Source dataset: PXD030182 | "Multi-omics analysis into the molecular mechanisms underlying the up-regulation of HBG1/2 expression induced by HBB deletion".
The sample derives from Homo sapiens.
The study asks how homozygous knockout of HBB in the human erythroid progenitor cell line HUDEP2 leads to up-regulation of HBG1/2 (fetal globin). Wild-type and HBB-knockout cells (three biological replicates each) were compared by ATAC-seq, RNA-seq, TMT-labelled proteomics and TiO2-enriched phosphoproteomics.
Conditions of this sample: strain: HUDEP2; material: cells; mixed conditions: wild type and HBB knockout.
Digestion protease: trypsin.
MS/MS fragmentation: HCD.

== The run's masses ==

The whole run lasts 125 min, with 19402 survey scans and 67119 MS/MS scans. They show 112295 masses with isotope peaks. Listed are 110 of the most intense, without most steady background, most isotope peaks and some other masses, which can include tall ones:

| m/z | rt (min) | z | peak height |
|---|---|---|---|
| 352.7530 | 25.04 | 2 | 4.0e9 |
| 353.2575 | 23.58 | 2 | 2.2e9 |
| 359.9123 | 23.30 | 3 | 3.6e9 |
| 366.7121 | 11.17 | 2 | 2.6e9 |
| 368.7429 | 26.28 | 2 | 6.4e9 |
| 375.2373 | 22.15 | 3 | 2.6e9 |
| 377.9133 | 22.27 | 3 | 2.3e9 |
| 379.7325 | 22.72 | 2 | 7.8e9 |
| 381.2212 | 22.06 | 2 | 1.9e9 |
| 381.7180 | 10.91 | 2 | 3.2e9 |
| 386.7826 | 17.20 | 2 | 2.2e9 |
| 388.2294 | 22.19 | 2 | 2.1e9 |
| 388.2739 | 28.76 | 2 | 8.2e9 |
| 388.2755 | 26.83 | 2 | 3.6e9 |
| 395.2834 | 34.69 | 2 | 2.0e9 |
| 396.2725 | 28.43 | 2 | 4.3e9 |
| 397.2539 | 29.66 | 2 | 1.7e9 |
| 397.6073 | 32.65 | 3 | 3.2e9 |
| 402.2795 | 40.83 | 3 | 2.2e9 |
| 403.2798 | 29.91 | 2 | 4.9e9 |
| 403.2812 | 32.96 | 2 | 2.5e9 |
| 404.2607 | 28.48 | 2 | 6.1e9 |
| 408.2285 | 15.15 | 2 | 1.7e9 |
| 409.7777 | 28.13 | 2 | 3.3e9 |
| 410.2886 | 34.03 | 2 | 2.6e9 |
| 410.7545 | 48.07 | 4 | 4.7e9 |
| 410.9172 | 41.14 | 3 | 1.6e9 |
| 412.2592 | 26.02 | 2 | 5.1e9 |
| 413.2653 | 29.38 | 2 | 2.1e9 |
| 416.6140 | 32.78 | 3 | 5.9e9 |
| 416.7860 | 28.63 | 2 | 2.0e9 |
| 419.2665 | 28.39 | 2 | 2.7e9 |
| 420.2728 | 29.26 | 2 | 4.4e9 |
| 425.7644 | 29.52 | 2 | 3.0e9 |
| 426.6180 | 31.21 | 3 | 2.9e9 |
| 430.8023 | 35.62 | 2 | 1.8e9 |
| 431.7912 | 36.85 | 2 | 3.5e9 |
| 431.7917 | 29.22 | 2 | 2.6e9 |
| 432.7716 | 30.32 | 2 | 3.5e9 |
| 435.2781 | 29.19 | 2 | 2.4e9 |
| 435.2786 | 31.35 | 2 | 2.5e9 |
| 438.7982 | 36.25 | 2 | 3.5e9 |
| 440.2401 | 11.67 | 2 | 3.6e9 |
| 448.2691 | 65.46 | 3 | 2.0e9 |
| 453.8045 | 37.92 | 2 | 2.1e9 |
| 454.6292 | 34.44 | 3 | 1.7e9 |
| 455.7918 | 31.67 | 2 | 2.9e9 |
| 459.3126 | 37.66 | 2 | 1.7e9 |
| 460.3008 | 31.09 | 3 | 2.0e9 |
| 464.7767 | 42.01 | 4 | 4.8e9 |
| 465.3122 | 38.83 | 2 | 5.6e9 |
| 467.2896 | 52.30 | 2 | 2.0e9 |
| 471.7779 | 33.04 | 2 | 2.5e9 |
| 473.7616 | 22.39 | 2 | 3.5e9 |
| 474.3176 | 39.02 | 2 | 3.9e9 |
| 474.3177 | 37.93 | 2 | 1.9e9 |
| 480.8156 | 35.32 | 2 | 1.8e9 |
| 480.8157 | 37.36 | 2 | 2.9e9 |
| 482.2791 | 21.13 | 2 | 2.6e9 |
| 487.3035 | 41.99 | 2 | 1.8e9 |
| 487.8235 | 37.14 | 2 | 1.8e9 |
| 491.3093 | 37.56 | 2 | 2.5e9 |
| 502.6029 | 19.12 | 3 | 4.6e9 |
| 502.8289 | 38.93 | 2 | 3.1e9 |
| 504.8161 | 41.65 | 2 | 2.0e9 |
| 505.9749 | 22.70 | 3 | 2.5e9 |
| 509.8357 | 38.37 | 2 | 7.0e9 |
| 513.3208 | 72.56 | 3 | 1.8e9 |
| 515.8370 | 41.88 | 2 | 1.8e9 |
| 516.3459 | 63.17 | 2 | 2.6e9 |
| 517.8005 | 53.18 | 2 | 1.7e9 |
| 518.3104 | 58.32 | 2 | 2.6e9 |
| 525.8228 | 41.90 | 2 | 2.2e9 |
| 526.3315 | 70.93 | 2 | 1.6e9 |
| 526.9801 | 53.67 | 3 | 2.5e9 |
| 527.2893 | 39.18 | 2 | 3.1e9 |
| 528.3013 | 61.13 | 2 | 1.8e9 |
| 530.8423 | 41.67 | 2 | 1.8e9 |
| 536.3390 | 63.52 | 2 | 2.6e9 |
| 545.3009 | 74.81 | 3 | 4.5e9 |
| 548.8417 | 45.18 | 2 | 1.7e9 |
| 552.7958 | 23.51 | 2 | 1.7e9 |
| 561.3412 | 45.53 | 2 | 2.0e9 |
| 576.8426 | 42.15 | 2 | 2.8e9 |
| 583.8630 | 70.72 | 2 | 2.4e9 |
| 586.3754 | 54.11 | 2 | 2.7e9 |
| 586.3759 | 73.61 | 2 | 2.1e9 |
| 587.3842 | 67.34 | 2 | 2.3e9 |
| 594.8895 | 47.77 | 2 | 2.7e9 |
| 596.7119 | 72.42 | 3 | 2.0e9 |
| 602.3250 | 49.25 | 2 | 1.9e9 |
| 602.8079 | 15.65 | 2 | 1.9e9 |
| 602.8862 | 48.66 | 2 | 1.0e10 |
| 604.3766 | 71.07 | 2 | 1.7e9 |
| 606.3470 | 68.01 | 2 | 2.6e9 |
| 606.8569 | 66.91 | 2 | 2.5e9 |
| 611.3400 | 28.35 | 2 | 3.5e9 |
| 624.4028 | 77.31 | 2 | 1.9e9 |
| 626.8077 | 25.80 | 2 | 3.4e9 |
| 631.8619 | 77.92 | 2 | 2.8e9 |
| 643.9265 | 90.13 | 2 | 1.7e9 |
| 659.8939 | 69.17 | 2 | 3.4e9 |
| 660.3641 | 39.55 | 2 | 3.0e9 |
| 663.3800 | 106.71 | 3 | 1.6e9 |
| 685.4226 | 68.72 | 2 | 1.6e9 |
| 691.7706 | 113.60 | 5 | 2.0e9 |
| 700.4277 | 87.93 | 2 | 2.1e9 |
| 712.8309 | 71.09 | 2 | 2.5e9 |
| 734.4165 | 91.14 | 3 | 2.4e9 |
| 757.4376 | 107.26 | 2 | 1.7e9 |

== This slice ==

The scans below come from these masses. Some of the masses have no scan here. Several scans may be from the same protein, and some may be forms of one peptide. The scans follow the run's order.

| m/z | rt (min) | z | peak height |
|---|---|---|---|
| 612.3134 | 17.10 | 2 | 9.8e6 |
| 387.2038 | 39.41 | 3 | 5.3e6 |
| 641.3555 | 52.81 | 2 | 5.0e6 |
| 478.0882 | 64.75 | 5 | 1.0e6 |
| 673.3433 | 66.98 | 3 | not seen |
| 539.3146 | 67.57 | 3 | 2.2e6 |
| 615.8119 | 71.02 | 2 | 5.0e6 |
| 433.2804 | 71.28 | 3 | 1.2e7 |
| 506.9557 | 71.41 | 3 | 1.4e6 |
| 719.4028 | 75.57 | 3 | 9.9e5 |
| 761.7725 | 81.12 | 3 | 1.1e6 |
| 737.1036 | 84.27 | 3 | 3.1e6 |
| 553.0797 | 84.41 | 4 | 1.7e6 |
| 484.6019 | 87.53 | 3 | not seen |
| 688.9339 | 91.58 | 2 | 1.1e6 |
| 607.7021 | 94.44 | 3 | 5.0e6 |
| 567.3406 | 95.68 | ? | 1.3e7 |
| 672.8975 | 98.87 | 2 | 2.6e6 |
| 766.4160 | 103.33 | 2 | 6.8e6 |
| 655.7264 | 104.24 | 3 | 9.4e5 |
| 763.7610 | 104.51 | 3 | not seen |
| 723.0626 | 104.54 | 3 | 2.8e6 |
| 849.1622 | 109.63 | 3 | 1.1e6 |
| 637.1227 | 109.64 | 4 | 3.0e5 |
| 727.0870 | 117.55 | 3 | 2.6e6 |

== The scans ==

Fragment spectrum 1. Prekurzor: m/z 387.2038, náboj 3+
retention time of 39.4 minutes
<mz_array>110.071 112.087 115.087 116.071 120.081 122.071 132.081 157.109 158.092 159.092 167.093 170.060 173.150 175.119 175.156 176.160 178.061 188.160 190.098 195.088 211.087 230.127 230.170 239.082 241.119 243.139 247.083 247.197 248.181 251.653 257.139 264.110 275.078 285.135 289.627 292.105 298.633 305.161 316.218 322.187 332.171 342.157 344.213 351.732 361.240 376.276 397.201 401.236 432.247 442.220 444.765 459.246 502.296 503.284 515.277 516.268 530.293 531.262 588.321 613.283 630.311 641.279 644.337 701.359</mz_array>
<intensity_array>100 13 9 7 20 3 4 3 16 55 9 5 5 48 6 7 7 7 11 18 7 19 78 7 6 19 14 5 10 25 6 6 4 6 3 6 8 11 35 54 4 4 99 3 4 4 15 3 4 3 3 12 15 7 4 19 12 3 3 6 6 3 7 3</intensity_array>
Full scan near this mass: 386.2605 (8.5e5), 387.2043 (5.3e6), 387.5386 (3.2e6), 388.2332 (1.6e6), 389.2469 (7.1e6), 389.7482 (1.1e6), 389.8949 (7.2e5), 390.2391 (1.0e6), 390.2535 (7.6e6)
Sequences that fit: {"[TMT6plex]-NWNGHFR": "99%"}
Source protein: Intermembrane lipid transfer protein VPS13C (VPS13C, Q709C8)
Identified fragments: 175.119 -> y1+, 322.187 -> y2+, 459.246 -> y3+, 230.127 -> y3++, 516.268 -> y4+, 630.311 -> y5+, 344.213 -> b1+, 530.293 -> b2+, 644.337 -> b3+, 701.359 -> b4+, 157.109 -> y1-H2O+, 158.092 -> y1-NH3+, 305.161 -> y2-NH3+, 442.220 -> y3-NH3+, 613.283 -> y5-NH3+, 316.218 -> a1+, 502.296 -> a2+, 167.093 -> internal GH-CO, 195.088 -> internal GH, 257.139 -> internal HF-CO, 285.135 -> internal HF, 342.157 -> internal GHF, 110.071 -> immonium H, 112.087 -> immonium R-NH3, 120.081 -> immonium F, 159.092 -> immonium W, 230.170 -> tag ion

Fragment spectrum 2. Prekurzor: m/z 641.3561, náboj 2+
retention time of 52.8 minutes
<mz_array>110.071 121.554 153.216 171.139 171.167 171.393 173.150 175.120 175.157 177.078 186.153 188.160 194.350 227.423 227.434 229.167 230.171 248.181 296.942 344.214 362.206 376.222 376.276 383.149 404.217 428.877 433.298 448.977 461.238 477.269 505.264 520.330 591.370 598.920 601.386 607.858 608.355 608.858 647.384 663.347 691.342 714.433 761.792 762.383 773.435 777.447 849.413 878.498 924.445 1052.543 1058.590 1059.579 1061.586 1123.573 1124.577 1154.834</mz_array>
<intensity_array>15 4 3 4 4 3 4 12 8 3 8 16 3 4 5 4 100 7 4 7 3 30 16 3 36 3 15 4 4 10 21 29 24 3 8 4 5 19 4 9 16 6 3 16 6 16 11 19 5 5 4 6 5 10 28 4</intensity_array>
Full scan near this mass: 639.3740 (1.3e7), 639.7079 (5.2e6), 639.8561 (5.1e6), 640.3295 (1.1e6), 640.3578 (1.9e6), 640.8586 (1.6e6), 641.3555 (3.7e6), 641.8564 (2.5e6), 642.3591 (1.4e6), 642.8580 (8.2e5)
Sequences that fit: {"[+229.1629]-C[+71.0371]TWASGK[+229.1629]": "90%"}
Source protein: Intermembrane lipid transfer protein VPS13C (VPS13C, Q709C8)
Identified fragments: 376.276 -> y1+, 433.298 -> y2+, 520.330 -> y3+, 591.370 -> y4+, 777.447 -> y5+, 878.498 -> y6+, 404.217 -> b1+, 505.264 -> b2+, 691.342 -> b3+, 762.383 -> b4+, 849.413 -> b5+, 376.222 -> a1+, 477.269 -> a2+, 663.347 -> a3+, 230.171 -> tag ion

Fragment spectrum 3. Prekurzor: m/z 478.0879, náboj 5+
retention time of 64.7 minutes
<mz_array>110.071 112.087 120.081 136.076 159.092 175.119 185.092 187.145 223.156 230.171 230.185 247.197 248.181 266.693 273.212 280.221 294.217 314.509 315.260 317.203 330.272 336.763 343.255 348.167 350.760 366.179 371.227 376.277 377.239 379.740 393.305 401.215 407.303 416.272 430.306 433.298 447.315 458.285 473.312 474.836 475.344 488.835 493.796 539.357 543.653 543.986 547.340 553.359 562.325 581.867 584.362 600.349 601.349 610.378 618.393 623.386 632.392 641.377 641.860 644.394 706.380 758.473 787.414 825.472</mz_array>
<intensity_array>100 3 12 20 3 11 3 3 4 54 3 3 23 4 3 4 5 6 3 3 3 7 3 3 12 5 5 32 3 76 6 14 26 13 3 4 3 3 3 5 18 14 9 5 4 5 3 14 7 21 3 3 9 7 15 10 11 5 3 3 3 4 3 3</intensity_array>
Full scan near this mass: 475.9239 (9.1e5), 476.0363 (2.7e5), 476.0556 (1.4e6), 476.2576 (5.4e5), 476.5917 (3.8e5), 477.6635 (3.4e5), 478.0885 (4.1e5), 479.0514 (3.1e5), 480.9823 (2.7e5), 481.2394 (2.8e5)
Sequences that fit: {"[TMT6plex]-K[TMT6plex]ILYEGTHLDPERK[TMT6plex]": "99%"}
Source protein: Cytochrome c oxidase assembly protein COX20, mitochondrial (COX20, Q5RI15)
Identified fragments: 376.277 -> y1+, 266.693 -> y2++, 758.473 -> y4+, 379.740 -> y4++, 493.796 -> y6++, 562.325 -> y7++, 787.414 -> y11++, 294.217 -> b1++, 350.760 -> b2++, 407.303 -> b3++, 488.835 -> b4++, 553.359 -> b5++, 581.867 -> b6++, 632.392 -> b7++, 543.653 -> b10+++, 644.394 -> y3-NH3+, 371.227 -> y4-NH3++, 623.386 -> b7-H2O++, 366.179 -> internal HLD, 110.071 -> immonium H, 112.087 -> immonium R-NH3, 136.076 -> immonium Y, 230.171 -> tag ion, 543.986 -> b10+++ isotope

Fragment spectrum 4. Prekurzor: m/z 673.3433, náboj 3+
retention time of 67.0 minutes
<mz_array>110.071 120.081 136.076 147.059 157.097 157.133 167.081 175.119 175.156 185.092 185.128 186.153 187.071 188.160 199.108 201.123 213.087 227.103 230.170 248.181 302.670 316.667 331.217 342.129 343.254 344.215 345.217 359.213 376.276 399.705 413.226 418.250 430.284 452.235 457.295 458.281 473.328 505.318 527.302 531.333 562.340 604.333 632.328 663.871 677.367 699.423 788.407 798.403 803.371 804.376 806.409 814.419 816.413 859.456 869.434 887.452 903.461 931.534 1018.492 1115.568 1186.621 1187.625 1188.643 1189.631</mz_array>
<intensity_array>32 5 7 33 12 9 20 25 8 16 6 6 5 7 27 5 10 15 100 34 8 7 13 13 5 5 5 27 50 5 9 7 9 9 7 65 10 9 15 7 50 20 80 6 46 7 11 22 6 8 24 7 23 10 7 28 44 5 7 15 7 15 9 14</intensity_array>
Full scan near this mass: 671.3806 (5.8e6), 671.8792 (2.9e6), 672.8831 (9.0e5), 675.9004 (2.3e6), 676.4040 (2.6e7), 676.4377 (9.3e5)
Sequences that fit: {"[+229.1629]-EVC[+71.0371]PSAIDPEDGEK[+229.1629]": "90%"}
Source protein: Autophagy protein 5 (ATG5, Q9H1Y0)
Identified fragments: 376.276 -> y1+, 505.318 -> y2+, 562.340 -> y3+, 677.367 -> y4+, 806.409 -> y5+, 903.461 -> y6+, 452.235 -> y6++, 1018.492 -> y7+, 359.213 -> b1+, 458.281 -> b2+, 632.328 -> b3+, 816.413 -> b5+, 887.452 -> b6+, 1115.568 -> b8+, 798.403 -> b5-H2O+, 869.434 -> b6-H2O+, 331.217 -> a1+, 430.284 -> a2+, 604.333 -> a3+, 859.456 -> a6+, 157.097 -> internal PS-CO, 157.133 -> internal AI-CO, 167.081 -> internal PS-H2O, 185.092 -> internal PS, 185.128 -> internal AI, 187.071 -> internal GE, 199.108 -> internal PE-CO, 213.087 -> internal DP, 227.103 -> internal PE, 342.129 -> internal DPE, 230.170 -> tag ion

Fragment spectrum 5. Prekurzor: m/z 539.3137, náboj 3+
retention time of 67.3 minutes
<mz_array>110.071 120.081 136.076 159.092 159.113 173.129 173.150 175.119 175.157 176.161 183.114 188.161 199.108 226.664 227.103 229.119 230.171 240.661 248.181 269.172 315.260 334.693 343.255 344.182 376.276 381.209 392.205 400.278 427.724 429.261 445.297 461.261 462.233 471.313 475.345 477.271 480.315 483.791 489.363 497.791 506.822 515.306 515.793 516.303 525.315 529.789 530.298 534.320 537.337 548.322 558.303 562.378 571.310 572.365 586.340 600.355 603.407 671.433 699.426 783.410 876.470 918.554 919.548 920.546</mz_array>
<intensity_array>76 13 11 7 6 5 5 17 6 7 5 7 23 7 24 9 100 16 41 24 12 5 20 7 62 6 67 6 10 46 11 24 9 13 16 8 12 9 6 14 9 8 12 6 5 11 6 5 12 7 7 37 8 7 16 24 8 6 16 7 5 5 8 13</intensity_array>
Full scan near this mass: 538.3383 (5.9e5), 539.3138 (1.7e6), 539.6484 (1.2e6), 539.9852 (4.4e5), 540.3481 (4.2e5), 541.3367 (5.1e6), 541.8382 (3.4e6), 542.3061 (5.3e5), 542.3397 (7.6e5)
Sequences that fit: {"[TMT6plex]-IHGMDASISVK[TMT6plex]": "99%"}
Source protein: Intermembrane lipid transfer protein VPS13C (VPS13C, Q709C8)
Identified fragments: 376.276 -> y1+, 475.345 -> y2+, 562.378 -> y3+, 343.255 -> b1+, 480.315 -> b2+, 240.661 -> b2++, 537.337 -> b3+, 269.172 -> b3++, 334.693 -> b4++, 783.410 -> b5+, 392.205 -> b5++, 427.724 -> b6++, 462.233 -> b7-H2O++, 315.260 -> a1+, 110.071 -> immonium H, 230.171 -> tag ion

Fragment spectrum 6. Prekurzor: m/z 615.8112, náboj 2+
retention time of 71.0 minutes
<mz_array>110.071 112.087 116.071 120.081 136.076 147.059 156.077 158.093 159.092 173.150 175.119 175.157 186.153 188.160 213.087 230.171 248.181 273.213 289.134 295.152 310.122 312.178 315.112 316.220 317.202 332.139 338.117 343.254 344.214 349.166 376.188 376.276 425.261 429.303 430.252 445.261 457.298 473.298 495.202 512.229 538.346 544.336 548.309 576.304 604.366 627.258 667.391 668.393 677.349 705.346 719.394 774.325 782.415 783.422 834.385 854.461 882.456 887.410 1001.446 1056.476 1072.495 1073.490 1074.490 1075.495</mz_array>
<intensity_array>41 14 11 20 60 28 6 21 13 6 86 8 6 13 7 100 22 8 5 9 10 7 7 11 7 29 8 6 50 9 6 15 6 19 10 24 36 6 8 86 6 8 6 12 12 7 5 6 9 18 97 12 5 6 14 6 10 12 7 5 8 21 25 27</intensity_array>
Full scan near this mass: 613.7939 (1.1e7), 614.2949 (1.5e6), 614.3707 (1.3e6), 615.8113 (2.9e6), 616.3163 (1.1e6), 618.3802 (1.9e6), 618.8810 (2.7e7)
Sequences that fit: {"[+229.1629]-NIFDYC[+71.0371]R": "90%"}
Source protein: Acyl-CoA-binding domain-containing protein 6 (ACBD6, Q9BR61)
Identified fragments: 175.119 -> y1+, 349.166 -> y2+, 512.229 -> y3+, 627.258 -> y4+, 774.325 -> y5+, 887.410 -> y6+, 344.214 -> b1+, 457.298 -> b2+, 604.366 -> b3+, 719.394 -> b4+, 882.456 -> b5+, 158.093 -> y1-NH3+, 332.139 -> y2-NH3+, 495.202 -> y3-NH3+, 316.220 -> a1+, 429.303 -> a2+, 854.461 -> a5+, 310.122 -> internal YC[+71.0371]-CO, 338.117 -> internal YC[+71.0371], 376.188 -> internal IFD, 112.087 -> immonium R-NH3, 120.081 -> immonium F, 136.076 -> immonium Y, 230.171 -> tag ion
Another precursor seems to contribute: [TMT6plex]-SQMEEVQDELIHR (3+, m/z 614.98): 312.178 -> y2+, 425.261 -> y3+, 445.261 -> b2+, 538.346 -> y4+, 576.304 -> b3+, 667.391 -> y5+, 705.346 -> b4+, 782.415 -> y6+, 834.385 -> b5+

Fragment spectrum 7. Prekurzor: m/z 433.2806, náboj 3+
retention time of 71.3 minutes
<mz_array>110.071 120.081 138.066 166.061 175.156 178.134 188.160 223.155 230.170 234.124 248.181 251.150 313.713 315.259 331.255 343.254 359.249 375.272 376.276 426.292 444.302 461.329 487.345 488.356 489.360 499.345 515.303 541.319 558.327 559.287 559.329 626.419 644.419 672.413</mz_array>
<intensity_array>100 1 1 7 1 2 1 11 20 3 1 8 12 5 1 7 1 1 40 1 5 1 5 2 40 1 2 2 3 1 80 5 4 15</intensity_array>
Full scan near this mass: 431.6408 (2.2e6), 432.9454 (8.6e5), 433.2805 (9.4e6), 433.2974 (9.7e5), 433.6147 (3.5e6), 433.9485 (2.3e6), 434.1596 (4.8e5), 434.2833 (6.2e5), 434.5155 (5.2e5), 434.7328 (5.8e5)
Sequences that fit: {"[TMT6plex]-ITDIHIK[TMT6plex]": "99%"}
Source protein: Intermembrane lipid transfer protein VPS13C (VPS13C, Q709C8)
Identified fragments: 376.276 -> y1+, 489.360 -> y2+, 626.419 -> y3+, 313.713 -> y3++, 343.254 -> b1+, 444.302 -> b2+, 559.329 -> b3+, 672.413 -> b4+, 359.249 -> y1-NH3+, 426.292 -> b2-H2O+, 541.319 -> b3-H2O+, 315.259 -> a1+, 644.419 -> a4+, 223.155 -> internal IH-CO, 251.150 -> internal IH, 110.071 -> immonium H, 230.170 -> tag ion

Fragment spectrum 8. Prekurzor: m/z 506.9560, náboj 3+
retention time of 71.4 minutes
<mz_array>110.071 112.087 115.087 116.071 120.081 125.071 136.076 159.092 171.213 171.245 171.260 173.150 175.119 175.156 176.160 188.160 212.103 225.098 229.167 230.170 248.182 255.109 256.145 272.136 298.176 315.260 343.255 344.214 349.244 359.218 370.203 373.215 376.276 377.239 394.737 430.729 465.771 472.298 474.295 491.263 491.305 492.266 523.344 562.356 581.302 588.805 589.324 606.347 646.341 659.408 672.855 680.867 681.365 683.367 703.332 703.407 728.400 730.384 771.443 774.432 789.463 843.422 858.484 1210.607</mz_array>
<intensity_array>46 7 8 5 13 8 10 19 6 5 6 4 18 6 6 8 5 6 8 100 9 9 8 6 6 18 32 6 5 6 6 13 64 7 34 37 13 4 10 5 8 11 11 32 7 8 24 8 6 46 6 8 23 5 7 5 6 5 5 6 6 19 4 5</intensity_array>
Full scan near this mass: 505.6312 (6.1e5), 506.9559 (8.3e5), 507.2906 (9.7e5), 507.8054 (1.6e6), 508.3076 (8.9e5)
Sequences that fit: {"[TMT6plex]-LMDRDPWK[TMT6plex]": "99%"}
Source protein: Alpha-ketoglutarate-dependent dioxygenase alkB homolog 4 (ALKBH4, Q9NXW9)
Identified fragments: 376.276 -> y1+, 562.356 -> y2+, 659.408 -> y3+, 774.432 -> y4+, 465.771 -> y5++, 588.805 -> y7++, 343.255 -> b1+, 474.295 -> b2+, 589.324 -> b3+, 373.215 -> b4++, 430.729 -> b5++, 728.400 -> b4-NH3+, 843.422 -> b5-NH3+, 315.260 -> a1+, 272.136 -> internal DR, 112.087 -> immonium R-NH3, 159.092 -> immonium W, 230.170 -> tag ion

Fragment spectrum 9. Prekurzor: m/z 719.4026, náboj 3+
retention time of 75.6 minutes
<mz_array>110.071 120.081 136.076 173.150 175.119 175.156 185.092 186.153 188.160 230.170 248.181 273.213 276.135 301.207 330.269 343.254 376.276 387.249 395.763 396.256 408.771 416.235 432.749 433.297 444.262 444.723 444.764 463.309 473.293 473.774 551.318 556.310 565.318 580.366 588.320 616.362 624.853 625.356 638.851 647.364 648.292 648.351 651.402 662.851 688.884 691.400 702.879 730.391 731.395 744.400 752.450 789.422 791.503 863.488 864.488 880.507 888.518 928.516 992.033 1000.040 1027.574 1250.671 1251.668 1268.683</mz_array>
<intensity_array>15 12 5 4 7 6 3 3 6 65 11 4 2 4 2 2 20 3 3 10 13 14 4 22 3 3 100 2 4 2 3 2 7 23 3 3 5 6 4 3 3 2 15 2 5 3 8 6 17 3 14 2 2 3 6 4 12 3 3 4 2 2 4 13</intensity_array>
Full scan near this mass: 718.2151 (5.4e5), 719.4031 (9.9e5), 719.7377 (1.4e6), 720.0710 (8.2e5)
Sequences that fit: {"[TMT6plex]-ADK[TMT6plex]N[Deamidated]GPSFQTAFGK[TMT6plex]": "99%"}
Source protein: Intermembrane lipid transfer protein VPS13C (VPS13C, Q709C8)
Identified fragments: 376.276 -> y1+, 433.297 -> y2+, 580.366 -> y3+, 651.402 -> y4+, 752.450 -> y5+, 880.507 -> y6+, 1027.574 -> y7+, 1268.683 -> y10+, 301.207 -> b1+, 416.235 -> b2+, 387.249 -> b3++, 888.518 -> b4+, 444.764 -> b4++, 565.318 -> b7++, 638.851 -> b8++, 702.879 -> b9++, 863.488 -> y6-NH3+, 1250.671 -> y10-H2O+, 1251.668 -> y10-NH3+, 556.310 -> b7-H2O++, 744.400 -> b10-H2O++, 273.213 -> a1+, 185.092 -> internal PS, 276.135 -> internal FQ, 473.293 -> internal DK[TMT6plex], 588.320 -> internal DK[TMT6plex]N[Deamidated], 120.081 -> immonium F, 230.170 -> tag ion

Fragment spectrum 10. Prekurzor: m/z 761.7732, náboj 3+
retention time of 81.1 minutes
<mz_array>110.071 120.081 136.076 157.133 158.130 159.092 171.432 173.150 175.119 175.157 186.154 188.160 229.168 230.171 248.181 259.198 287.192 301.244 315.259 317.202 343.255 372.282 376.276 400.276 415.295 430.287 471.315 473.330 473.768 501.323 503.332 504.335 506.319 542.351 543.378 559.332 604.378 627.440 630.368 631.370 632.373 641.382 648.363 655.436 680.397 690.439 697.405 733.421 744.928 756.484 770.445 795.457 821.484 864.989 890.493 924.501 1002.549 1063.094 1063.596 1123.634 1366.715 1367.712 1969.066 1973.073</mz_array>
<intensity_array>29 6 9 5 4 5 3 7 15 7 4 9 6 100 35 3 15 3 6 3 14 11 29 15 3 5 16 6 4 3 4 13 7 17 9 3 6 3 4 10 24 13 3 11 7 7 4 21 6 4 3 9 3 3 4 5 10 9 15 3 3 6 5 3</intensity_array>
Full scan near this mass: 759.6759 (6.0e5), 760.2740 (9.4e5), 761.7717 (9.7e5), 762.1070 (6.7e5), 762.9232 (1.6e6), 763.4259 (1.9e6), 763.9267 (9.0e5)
Sequences that fit: {"[TMT6plex]-GLAAITMDK[TMT6plex]EYQQK[TMT6plex]": "99%"}
Source protein: Intermembrane lipid transfer protein VPS13C (VPS13C, Q709C8)
Identified fragments: 376.276 -> y1+, 504.335 -> y2+, 795.457 -> y4+, 924.501 -> y5+, 641.382 -> y6++, 287.192 -> b1+, 400.276 -> b2+, 471.315 -> b3+, 542.351 -> b4+, 655.436 -> b5+, 756.484 -> b6+, 1002.549 -> b8+, 744.928 -> b10++, 890.493 -> b12++, 632.373 -> y6-H2O++, 259.198 -> a1+, 372.282 -> a2+, 627.440 -> a5+, 136.076 -> immonium Y, 230.171 -> tag ion

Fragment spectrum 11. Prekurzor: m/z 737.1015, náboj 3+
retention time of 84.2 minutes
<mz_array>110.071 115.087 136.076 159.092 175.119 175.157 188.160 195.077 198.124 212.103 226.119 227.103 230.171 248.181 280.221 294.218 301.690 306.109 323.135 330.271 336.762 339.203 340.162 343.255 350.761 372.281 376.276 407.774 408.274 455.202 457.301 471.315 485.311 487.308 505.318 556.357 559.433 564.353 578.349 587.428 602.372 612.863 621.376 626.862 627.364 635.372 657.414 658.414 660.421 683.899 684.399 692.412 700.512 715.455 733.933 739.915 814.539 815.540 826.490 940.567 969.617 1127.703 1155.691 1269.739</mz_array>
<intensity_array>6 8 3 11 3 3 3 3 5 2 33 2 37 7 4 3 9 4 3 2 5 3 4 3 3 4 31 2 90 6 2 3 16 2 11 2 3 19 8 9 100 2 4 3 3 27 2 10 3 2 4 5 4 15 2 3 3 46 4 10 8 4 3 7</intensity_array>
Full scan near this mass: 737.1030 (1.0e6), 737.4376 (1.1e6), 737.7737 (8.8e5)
Sequences that fit: {"[TMT6plex]-K[TMT6plex]LDPGWNPQIPEK[TMT6plex]": "99%"}
Source protein: Acyl-CoA-binding domain-containing protein 6 (ACBD6, Q9BR61)
Identified fragments: 376.276 -> y1+, 505.318 -> y2+, 602.372 -> y3+, 301.690 -> y3++, 715.455 -> y4+, 940.567 -> y6+, 587.428 -> b1+, 294.218 -> b1++, 700.512 -> b2+, 350.761 -> b2++, 815.540 -> b3+, 408.274 -> b3++, 969.617 -> b5+, 485.311 -> b5++, 1155.691 -> b6+, 578.349 -> b6++, 1269.739 -> b7+, 635.372 -> b7++, 683.899 -> b8++, 487.308 -> y2-H2O+, 826.490 -> y5-NH3+, 626.862 -> b7-NH3++, 559.433 -> a1+, 1127.703 -> a6+, 198.124 -> internal PQ-CO, 212.103 -> internal NP, 226.119 -> internal PQ, 227.103 -> internal PE, 339.203 -> internal PQI, 340.162 -> internal NPQ, 455.202 -> internal PGWN, 159.092 -> immonium W, 230.171 -> tag ion, 627.364 -> b7-NH3++ isotope, 684.399 -> b8++ isotope

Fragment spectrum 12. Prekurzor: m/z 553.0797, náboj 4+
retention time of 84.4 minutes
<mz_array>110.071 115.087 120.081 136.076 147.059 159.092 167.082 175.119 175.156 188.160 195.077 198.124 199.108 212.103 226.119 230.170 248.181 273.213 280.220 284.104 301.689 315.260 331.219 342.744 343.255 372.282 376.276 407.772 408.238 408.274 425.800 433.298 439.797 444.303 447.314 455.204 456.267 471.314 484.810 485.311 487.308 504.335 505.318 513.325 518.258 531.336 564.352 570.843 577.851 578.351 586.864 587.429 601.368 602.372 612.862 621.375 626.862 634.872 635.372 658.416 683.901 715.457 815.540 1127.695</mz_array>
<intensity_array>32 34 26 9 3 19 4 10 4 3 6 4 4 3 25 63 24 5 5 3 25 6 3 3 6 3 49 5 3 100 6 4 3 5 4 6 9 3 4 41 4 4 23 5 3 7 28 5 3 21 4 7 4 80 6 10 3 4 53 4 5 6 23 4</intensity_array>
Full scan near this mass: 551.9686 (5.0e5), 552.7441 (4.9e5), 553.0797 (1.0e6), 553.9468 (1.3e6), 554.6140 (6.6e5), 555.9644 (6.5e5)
The same neutral mass as scan 11, in a different charge state and at about the same time. Recurring here: scan 11's b6++, b7++, b8++, y1+, y2+, y3+, y3++ and y4+.
Sequences that fit: {"[TMT6plex]-K[TMT6plex]LDPGWNPQIPEK[TMT6plex]": "99%"}
Source protein: Acyl-CoA-binding domain-containing protein 6 (ACBD6, Q9BR61)
Identified fragments: 376.276 -> y1+, 505.318 -> y2+, 602.372 -> y3+, 301.689 -> y3++, 715.457 -> y4+, 587.429 -> b1+, 815.540 -> b3+, 408.274 -> b3++, 485.311 -> b5++, 578.351 -> b6++, 635.372 -> b7++, 683.901 -> b8++, 487.308 -> y2-H2O+, 626.862 -> b7-NH3++, 198.124 -> internal PQ-CO, 212.103 -> internal NP, 226.119 -> internal PQ, 455.204 -> internal PGWN, 159.092 -> immonium W, 230.170 -> tag ion

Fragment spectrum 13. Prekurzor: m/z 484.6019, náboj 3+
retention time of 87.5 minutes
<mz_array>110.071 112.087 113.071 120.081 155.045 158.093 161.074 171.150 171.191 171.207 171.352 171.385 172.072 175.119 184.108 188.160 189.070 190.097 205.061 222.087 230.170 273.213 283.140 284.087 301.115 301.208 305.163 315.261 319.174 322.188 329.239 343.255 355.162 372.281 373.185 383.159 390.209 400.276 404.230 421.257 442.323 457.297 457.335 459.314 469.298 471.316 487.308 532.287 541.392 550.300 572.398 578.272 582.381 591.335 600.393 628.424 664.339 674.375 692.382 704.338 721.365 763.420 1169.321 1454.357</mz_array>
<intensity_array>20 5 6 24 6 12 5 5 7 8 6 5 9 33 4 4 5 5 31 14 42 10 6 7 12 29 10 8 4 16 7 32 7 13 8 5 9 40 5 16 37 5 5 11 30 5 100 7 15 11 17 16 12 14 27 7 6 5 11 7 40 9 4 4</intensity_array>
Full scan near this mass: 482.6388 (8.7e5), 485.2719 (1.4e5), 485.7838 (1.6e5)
Sequences that fit: {"[TMT6plex]-AVSIMGNEVFR": "99%"}
Source protein: Intermembrane lipid transfer protein VPS13C (VPS13C, Q709C8)
Identified fragments: 175.119 -> y1+, 322.188 -> y2+, 421.257 -> y3+, 550.300 -> y4+, 664.339 -> y5+, 721.365 -> y6+, 301.208 -> b1+, 400.276 -> b2+, 487.308 -> b3+, 600.393 -> b4+, 158.093 -> y1-NH3+, 305.163 -> y2-NH3+, 404.230 -> y3-NH3+, 532.287 -> y4-H2O+, 704.338 -> y6-NH3+, 469.298 -> b3-H2O+, 582.381 -> b4-H2O+, 273.213 -> a1+, 372.281 -> a2+, 459.314 -> a3+, 572.398 -> a4+, 161.074 -> internal MG-CO, 172.072 -> internal GN, 189.070 -> internal MG, 301.115 -> internal GNE, 112.087 -> immonium R-NH3, 120.081 -> immonium F, 230.170 -> tag ion

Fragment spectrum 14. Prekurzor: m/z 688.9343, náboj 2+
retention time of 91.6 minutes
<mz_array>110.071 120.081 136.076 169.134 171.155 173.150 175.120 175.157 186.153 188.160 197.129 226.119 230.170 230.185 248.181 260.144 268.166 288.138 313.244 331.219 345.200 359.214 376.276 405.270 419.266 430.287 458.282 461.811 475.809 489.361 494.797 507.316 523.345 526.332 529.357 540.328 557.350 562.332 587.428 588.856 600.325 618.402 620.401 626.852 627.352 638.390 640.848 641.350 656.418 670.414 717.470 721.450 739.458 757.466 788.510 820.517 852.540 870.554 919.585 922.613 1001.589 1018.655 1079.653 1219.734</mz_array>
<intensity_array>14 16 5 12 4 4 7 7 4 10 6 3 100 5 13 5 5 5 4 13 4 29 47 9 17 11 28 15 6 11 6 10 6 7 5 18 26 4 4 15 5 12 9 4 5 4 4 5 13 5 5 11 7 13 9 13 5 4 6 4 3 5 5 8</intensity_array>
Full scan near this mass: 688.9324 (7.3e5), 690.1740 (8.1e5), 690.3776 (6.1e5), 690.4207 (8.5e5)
Sequences that fit: {"[TMT6plex]-EVVVTLMK[TMT6plex]": "99%"}
Source protein: Intermembrane lipid transfer protein VPS13C (VPS13C, Q709C8)
Identified fragments: 376.276 -> y1+, 507.316 -> y2+, 620.401 -> y3+, 721.450 -> y4+, 820.517 -> y5+, 919.585 -> y6+, 1018.655 -> y7+, 359.214 -> b1+, 458.282 -> b2+, 557.350 -> b3+, 656.418 -> b4+, 757.466 -> b5+, 870.554 -> b6+, 1001.589 -> b7+, 739.458 -> b5-H2O+, 852.540 -> b6-H2O+, 331.219 -> a1+, 430.287 -> a2+, 529.357 -> a3+, 230.170 -> tag ion

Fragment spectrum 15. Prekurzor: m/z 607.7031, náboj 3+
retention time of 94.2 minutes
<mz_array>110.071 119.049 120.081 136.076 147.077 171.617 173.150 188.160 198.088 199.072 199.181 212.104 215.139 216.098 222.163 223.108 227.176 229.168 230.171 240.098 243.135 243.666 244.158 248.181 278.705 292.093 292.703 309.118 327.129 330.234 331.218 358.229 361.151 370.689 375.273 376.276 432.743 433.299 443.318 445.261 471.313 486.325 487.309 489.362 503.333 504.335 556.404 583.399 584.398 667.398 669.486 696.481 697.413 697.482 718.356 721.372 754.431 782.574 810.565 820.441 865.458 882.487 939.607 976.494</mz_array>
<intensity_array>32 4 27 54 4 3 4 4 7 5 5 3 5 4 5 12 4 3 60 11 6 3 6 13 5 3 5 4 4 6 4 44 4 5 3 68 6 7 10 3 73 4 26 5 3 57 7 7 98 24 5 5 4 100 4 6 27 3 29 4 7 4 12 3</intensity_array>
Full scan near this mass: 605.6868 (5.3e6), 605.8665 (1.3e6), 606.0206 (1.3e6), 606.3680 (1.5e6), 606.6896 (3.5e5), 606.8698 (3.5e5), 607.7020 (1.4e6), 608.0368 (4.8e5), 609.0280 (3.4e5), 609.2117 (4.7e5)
Sequences that fit: {"[TMT6plex]-QIILLEQSYQK[TMT6plex]": "99%"}
Source protein: Intermembrane lipid transfer protein VPS13C (VPS13C, Q709C8)
Identified fragments: 376.276 -> y1+, 504.335 -> y2+, 667.398 -> y3+, 754.431 -> y4+, 882.487 -> y5+, 358.229 -> b1+, 471.313 -> b2+, 584.398 -> b3+, 697.482 -> b4+, 810.565 -> b5+, 939.607 -> b6+, 486.325 -> y2-H2O+, 487.309 -> y2-NH3+, 244.158 -> y2-NH3++, 865.458 -> y5-NH3+, 432.743 -> y5-H2O++, 330.234 -> a1+, 443.318 -> a2+, 556.404 -> a3+, 669.486 -> a4+, 782.574 -> a5+, 198.088 -> internal QS-H2O, 199.181 -> internal II-CO, 215.139 -> internal LE-CO, 216.098 -> internal QS, 227.176 -> internal II, 243.135 -> internal LE, 136.076 -> immonium Y, 230.171 -> tag ion

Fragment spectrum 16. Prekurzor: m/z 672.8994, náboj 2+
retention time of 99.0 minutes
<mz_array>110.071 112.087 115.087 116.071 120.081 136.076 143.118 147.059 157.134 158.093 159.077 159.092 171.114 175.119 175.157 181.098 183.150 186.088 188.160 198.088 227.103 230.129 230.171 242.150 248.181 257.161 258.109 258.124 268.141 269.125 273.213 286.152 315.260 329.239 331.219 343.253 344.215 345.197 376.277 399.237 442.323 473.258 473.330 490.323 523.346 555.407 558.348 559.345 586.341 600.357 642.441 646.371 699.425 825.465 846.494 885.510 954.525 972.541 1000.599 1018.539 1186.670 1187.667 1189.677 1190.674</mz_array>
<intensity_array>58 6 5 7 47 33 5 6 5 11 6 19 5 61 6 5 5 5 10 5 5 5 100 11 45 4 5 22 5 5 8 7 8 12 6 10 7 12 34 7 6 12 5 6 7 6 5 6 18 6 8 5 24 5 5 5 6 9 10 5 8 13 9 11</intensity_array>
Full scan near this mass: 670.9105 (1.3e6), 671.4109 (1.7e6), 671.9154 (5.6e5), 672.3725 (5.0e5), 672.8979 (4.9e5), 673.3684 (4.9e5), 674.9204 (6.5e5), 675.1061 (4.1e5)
Sequences that fit: {"[TMT6plex]-DQLIWSVVR": "99%"}
Source protein: Intermembrane lipid transfer protein VPS13C (VPS13C, Q709C8)
Identified fragments: 175.119 -> y1+, 646.371 -> y5+, 1000.599 -> y8+, 345.197 -> b1+, 473.258 -> b2+, 586.341 -> b3+, 699.425 -> b4+, 885.510 -> b5+, 972.541 -> b6+, 158.093 -> y1-NH3+, 257.161 -> y2-NH3+, 954.525 -> b6-H2O+, 558.348 -> a3+, 112.087 -> immonium R-NH3, 159.092 -> immonium W, 230.171 -> tag ion

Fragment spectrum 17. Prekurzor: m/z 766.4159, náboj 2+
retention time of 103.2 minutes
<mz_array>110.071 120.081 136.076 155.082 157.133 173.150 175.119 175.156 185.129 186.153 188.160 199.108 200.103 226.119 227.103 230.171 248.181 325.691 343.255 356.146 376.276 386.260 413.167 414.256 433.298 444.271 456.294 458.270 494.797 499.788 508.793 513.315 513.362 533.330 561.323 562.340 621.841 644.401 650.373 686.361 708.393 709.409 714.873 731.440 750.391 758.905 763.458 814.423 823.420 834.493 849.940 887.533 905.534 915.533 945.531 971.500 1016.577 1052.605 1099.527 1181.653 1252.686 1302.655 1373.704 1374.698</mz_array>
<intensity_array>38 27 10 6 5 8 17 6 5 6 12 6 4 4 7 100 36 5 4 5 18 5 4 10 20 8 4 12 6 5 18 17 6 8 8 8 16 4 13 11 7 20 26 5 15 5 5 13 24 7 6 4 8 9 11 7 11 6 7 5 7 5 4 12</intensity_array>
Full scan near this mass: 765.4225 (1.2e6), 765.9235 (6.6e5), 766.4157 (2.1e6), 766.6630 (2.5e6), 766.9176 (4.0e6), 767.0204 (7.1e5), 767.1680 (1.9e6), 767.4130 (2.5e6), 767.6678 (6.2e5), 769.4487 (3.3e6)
Sequences that fit: {"[TMT6plex]-PSFFDFEGK[TMT6plex]": "99%"}
Source protein: Acyl-CoA-binding domain-containing protein 6 (ACBD6, Q9BR61)
Identified fragments: 376.276 -> y1+, 433.298 -> y2+, 562.340 -> y3+, 709.409 -> y4+, 971.500 -> y6+, 414.256 -> b2+, 561.323 -> b3+, 708.393 -> b4+, 823.420 -> b5+, 1099.527 -> b7+, 386.260 -> a2+, 533.330 -> a3+, 120.081 -> immonium F, 230.171 -> tag ion

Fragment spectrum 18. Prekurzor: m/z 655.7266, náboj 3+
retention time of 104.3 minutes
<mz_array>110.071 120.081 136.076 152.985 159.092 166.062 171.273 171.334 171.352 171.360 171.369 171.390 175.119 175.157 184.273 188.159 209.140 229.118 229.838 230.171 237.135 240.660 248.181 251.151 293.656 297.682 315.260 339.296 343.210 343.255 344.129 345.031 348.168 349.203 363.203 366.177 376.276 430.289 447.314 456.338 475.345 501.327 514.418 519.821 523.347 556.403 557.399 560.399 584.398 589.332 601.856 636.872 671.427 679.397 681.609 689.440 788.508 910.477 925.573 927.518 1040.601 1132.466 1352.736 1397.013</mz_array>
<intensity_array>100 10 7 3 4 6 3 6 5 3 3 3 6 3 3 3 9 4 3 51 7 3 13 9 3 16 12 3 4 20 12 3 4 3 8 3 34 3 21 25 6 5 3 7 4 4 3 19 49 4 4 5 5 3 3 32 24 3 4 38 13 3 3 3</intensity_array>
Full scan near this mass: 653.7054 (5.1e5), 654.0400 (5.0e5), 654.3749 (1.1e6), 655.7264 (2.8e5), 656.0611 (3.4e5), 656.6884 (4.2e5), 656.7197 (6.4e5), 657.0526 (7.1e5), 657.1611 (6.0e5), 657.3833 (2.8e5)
Sequences that fit: {"[TMT6plex]-ILQPMDIHVELAK[TMT6plex]": "99%"}
Source protein: Intermembrane lipid transfer protein VPS13C (VPS13C, Q709C8)
Identified fragments: 376.276 -> y1+, 447.314 -> y2+, 560.399 -> y3+, 689.440 -> y4+, 788.508 -> y5+, 925.573 -> y6+, 343.255 -> b1+, 456.338 -> b2+, 584.398 -> b3+, 927.518 -> b6+, 1040.601 -> b7+, 589.332 -> b8++, 430.289 -> y2-NH3+, 671.427 -> y4-H2O+, 315.260 -> a1+, 556.403 -> a3+, 209.140 -> internal HV-CO, 229.118 -> internal DI, 237.135 -> internal HV, 251.151 -> internal IH, 344.129 -> internal PMD, 366.177 -> internal DIH, 110.071 -> immonium H, 230.171 -> tag ion

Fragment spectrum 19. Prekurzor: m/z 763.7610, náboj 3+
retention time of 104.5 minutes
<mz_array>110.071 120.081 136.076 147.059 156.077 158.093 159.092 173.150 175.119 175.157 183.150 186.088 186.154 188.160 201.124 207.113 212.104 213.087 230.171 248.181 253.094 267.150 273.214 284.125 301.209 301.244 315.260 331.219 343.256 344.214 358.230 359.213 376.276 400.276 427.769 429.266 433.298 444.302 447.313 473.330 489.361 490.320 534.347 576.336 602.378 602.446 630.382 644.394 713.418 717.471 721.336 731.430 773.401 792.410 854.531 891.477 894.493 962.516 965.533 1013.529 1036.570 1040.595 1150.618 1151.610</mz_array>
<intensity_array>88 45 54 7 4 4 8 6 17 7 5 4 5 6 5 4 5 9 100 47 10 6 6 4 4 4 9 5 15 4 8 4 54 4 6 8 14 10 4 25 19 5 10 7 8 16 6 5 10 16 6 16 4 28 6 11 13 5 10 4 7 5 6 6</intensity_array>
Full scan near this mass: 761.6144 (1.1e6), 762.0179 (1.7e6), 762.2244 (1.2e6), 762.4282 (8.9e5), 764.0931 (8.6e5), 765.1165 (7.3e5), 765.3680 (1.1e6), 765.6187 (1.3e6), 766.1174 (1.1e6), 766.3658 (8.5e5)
Sequences that fit: {"[TMT6plex]-LTWTYAANVGEHDLLK[TMT6plex]": "99%"}
Source protein: Intermembrane lipid transfer protein VPS13C (VPS13C, Q709C8)
Identified fragments: 376.276 -> y1+, 489.361 -> y2+, 602.446 -> y3+, 717.471 -> y4+, 854.531 -> y5+, 427.769 -> y5++, 1040.595 -> y7+, 343.256 -> b1+, 444.302 -> b2+, 630.382 -> b3+, 731.430 -> b4+, 894.493 -> b5+, 965.533 -> b6+, 1036.570 -> b7+, 1150.618 -> b8+, 713.418 -> b4-H2O+, 315.260 -> a1+, 158.093 -> internal AN-CO, 186.088 -> internal AN, 253.094 -> internal HD, 110.071 -> immonium H, 136.076 -> immonium Y, 159.092 -> immonium W, 230.171 -> tag ion

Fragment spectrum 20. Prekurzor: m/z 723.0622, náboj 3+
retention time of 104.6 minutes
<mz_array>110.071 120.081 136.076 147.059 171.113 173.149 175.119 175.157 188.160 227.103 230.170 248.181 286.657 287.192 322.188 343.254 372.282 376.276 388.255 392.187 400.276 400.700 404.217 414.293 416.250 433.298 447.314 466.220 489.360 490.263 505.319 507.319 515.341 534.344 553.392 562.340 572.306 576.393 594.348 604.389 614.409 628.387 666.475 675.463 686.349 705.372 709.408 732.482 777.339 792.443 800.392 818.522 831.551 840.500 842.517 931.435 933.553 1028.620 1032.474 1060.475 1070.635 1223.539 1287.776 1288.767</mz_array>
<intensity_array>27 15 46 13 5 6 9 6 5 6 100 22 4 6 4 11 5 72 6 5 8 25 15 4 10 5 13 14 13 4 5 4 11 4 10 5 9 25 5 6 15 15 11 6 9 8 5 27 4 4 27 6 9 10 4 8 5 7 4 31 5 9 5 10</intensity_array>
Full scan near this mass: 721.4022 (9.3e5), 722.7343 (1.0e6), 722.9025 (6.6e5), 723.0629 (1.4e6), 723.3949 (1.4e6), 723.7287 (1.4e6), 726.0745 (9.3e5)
Sequences that fit: {"[+229.1629]-C[+71.0371]PANNMEYLVGVSIK[+229.1629]": "90%"}
Source protein: Intermembrane lipid transfer protein VPS13C (VPS13C, Q709C8)
Identified fragments: 376.276 -> y1+, 489.360 -> y2+, 576.393 -> y3+, 675.463 -> y4+, 732.482 -> y5+, 831.551 -> y6+, 404.217 -> b1+, 572.306 -> b3+, 686.349 -> b4+, 800.392 -> b5+, 931.435 -> b6+, 1060.475 -> b7+, 1223.539 -> b8+, 136.076 -> immonium Y, 230.170 -> tag ion

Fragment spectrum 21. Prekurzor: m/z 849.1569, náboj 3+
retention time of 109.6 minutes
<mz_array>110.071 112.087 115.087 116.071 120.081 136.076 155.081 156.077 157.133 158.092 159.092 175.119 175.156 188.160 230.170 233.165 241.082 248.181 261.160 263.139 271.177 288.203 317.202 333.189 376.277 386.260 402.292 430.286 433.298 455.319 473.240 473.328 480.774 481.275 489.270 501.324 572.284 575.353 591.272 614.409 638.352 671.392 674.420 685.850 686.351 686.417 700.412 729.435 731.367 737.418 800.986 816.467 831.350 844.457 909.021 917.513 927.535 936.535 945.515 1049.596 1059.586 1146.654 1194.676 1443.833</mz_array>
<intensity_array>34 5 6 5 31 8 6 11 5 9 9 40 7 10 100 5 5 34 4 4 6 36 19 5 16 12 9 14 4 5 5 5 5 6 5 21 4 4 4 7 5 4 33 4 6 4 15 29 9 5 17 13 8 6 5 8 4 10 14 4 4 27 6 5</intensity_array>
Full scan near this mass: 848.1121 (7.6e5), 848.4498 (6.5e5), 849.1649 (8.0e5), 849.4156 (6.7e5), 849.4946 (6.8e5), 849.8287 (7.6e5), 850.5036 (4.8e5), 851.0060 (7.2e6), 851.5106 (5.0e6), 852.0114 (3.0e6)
Sequences that fit: {"[TMT6plex]-SIALDSEPK[TMT6plex]PFIDVSVITR": "98%"}
Source protein: Intermembrane lipid transfer protein VPS13C (VPS13C, Q709C8)
Identified fragments: 175.119 -> y1+, 575.353 -> y5+, 674.420 -> y6+, 1049.596 -> y9+, 1146.654 -> y10+, 800.986 -> y12++, 909.021 -> y14++, 317.202 -> b1+, 430.286 -> b2+, 501.324 -> b3+, 614.409 -> b4+, 729.435 -> b5+, 816.467 -> b6+, 945.515 -> b7+, 700.412 -> b9++, 936.535 -> b13++, 158.092 -> y1-NH3+, 402.292 -> a2+, 473.328 -> a3+, 917.513 -> a7+, 233.165 -> internal FI-CO, 261.160 -> internal FI, 455.319 -> internal PK[TMT6plex], 473.240 -> internal PFID, 671.392 -> internal SEPK[TMT6plex], 112.087 -> immonium R-NH3, 120.081 -> immonium F, 230.170 -> tag ion

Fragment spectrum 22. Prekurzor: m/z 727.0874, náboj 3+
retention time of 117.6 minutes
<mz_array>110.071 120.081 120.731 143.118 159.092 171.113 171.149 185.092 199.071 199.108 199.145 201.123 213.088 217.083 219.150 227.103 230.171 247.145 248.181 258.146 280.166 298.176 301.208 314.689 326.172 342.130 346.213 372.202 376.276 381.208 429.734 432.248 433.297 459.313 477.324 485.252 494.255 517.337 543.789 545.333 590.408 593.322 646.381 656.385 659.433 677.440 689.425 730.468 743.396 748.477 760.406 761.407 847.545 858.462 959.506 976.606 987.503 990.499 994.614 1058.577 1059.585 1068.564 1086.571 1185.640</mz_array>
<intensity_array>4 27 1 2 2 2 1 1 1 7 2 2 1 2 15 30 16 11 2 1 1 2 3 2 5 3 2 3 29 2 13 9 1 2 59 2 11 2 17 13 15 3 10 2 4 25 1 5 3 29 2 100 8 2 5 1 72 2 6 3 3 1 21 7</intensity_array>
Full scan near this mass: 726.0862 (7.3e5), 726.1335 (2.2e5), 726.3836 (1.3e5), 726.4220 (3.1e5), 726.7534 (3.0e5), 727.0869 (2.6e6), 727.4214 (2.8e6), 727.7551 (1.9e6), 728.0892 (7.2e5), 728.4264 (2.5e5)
Sequences that fit: {"[TMT6plex]-AMITDPEVVFVASLTK[TMT6plex]": "99%"}
Source protein: Intermembrane lipid transfer protein VPS13C (VPS13C, Q709C8)
Identified fragments: 376.276 -> y1+, 477.324 -> y2+, 590.408 -> y3+, 677.440 -> y4+, 748.477 -> y5+, 847.545 -> y6+, 994.614 -> y7+, 301.208 -> b1+, 432.248 -> b2+, 545.333 -> b3+, 646.381 -> b4+, 761.407 -> b5+, 858.462 -> b6+, 987.503 -> b7+, 1086.571 -> b8+, 1185.640 -> b9+, 459.313 -> y2-H2O+, 659.433 -> y4-H2O+, 730.468 -> y5-H2O+, 976.606 -> y7-H2O+, 743.396 -> b5-H2O+, 1068.564 -> b8-H2O+, 517.337 -> a3+, 959.506 -> a7+, 1058.577 -> a8+, 143.118 -> internal VA-CO, 171.113 -> internal VA, 171.149 -> internal VV-CO, 185.092 -> internal DP-CO, 199.071 -> internal TD-H2O, 199.108 -> internal PE-CO, 199.145 -> internal VV, 201.123 -> internal SL, 213.088 -> internal DP, 217.083 -> internal TD, 219.150 -> internal VF-CO, 227.103 -> internal PE, 247.145 -> internal VF, 258.146 -> internal VAS, 326.172 -> internal PEV, 342.130 -> internal DPE, 346.213 -> internal VVF, 120.081 -> immonium F, 230.171 -> tag ion, 1059.585 -> a8+ isotope

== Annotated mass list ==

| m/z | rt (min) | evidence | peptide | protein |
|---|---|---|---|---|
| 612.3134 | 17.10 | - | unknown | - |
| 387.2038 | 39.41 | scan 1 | [TMT6plex]-NWNGHFR | VPS13C |
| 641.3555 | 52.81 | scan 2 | [+229.1629]-C[+71.0371]TWASGK[+229.1629] | VPS13C |
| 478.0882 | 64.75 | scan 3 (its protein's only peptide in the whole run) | [TMT6plex]-K[TMT6plex]ILYEGTHLDPERK[TMT6plex] | COX20 (rests on one peptide) |
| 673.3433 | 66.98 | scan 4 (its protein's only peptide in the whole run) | [+229.1629]-EVC[+71.0371]PSAIDPEDGEK[+229.1629] | ATG5 (rests on one peptide) |
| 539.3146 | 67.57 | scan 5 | [TMT6plex]-IHGMDASISVK[TMT6plex] | VPS13C |
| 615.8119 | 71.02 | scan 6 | [+229.1629]-NIFDYC[+71.0371]R | ACBD6 |
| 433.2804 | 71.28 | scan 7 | [TMT6plex]-ITDIHIK[TMT6plex] | VPS13C |
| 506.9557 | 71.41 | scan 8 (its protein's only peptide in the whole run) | [TMT6plex]-LMDRDPWK[TMT6plex] | ALKBH4 (rests on one peptide) |
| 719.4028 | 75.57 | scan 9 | [TMT6plex]-ADK[TMT6plex]N[Deamidated]GPSFQTAFGK[TMT6plex] | VPS13C |
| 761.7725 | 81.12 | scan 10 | [TMT6plex]-GLAAITMDK[TMT6plex]EYQQK[TMT6plex] | VPS13C |
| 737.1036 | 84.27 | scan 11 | [TMT6plex]-K[TMT6plex]LDPGWNPQIPEK[TMT6plex] | ACBD6 |
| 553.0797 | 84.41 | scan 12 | [TMT6plex]-K[TMT6plex]LDPGWNPQIPEK[TMT6plex] | ACBD6 |
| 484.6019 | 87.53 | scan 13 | [TMT6plex]-AVSIMGNEVFR | VPS13C |
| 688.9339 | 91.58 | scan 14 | [TMT6plex]-EVVVTLMK[TMT6plex] | VPS13C |
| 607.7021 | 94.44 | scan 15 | [TMT6plex]-QIILLEQSYQK[TMT6plex] | VPS13C |
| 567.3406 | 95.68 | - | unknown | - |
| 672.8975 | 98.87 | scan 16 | [TMT6plex]-DQLIWSVVR | VPS13C |
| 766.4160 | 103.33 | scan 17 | [TMT6plex]-PSFFDFEGK[TMT6plex] | ACBD6 |
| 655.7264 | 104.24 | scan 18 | [TMT6plex]-ILQPMDIHVELAK[TMT6plex] | VPS13C |
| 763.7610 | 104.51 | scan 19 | [TMT6plex]-LTWTYAANVGEHDLLK[TMT6plex] | VPS13C |
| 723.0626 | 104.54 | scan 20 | [+229.1629]-C[+71.0371]PANNMEYLVGVSIK[+229.1629] | VPS13C |
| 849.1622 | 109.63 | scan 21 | [TMT6plex]-SIALDSEPK[TMT6plex]PFIDVSVITR | VPS13C |
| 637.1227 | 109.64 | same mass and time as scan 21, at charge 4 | [TMT6plex]-SIALDSEPK[TMT6plex]PFIDVSVITR | VPS13C |
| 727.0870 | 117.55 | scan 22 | [TMT6plex]-AMITDPEVVFVASLTK[TMT6plex] | VPS13C |

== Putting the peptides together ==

- Scans 1, 2, 5, 7, 9, 10, 13, 14, 15, 16, 18, 19, 20, 21 and 22: 15 peptides of Intermembrane lipid transfer protein VPS13C (VPS13C, Q709C8). These scans cover residues 198-204, 780-792, 998-1011, 1146-1156, 1433-1440, 1624-1634, 2107-2122, 2184-2190, 2722-2728, 2842-2856, 3020-3035, 3134-3144, 3230-3248, 3395-3403 and 3488-3501 of its 3753 residues.
- Scans 6, 11, 12 and 17: 3 peptides of Acyl-CoA-binding domain-containing protein 6 (ACBD6, Q9BR61). These scans cover residues 85-93, 120-132 and 161-167 of its 282 residues.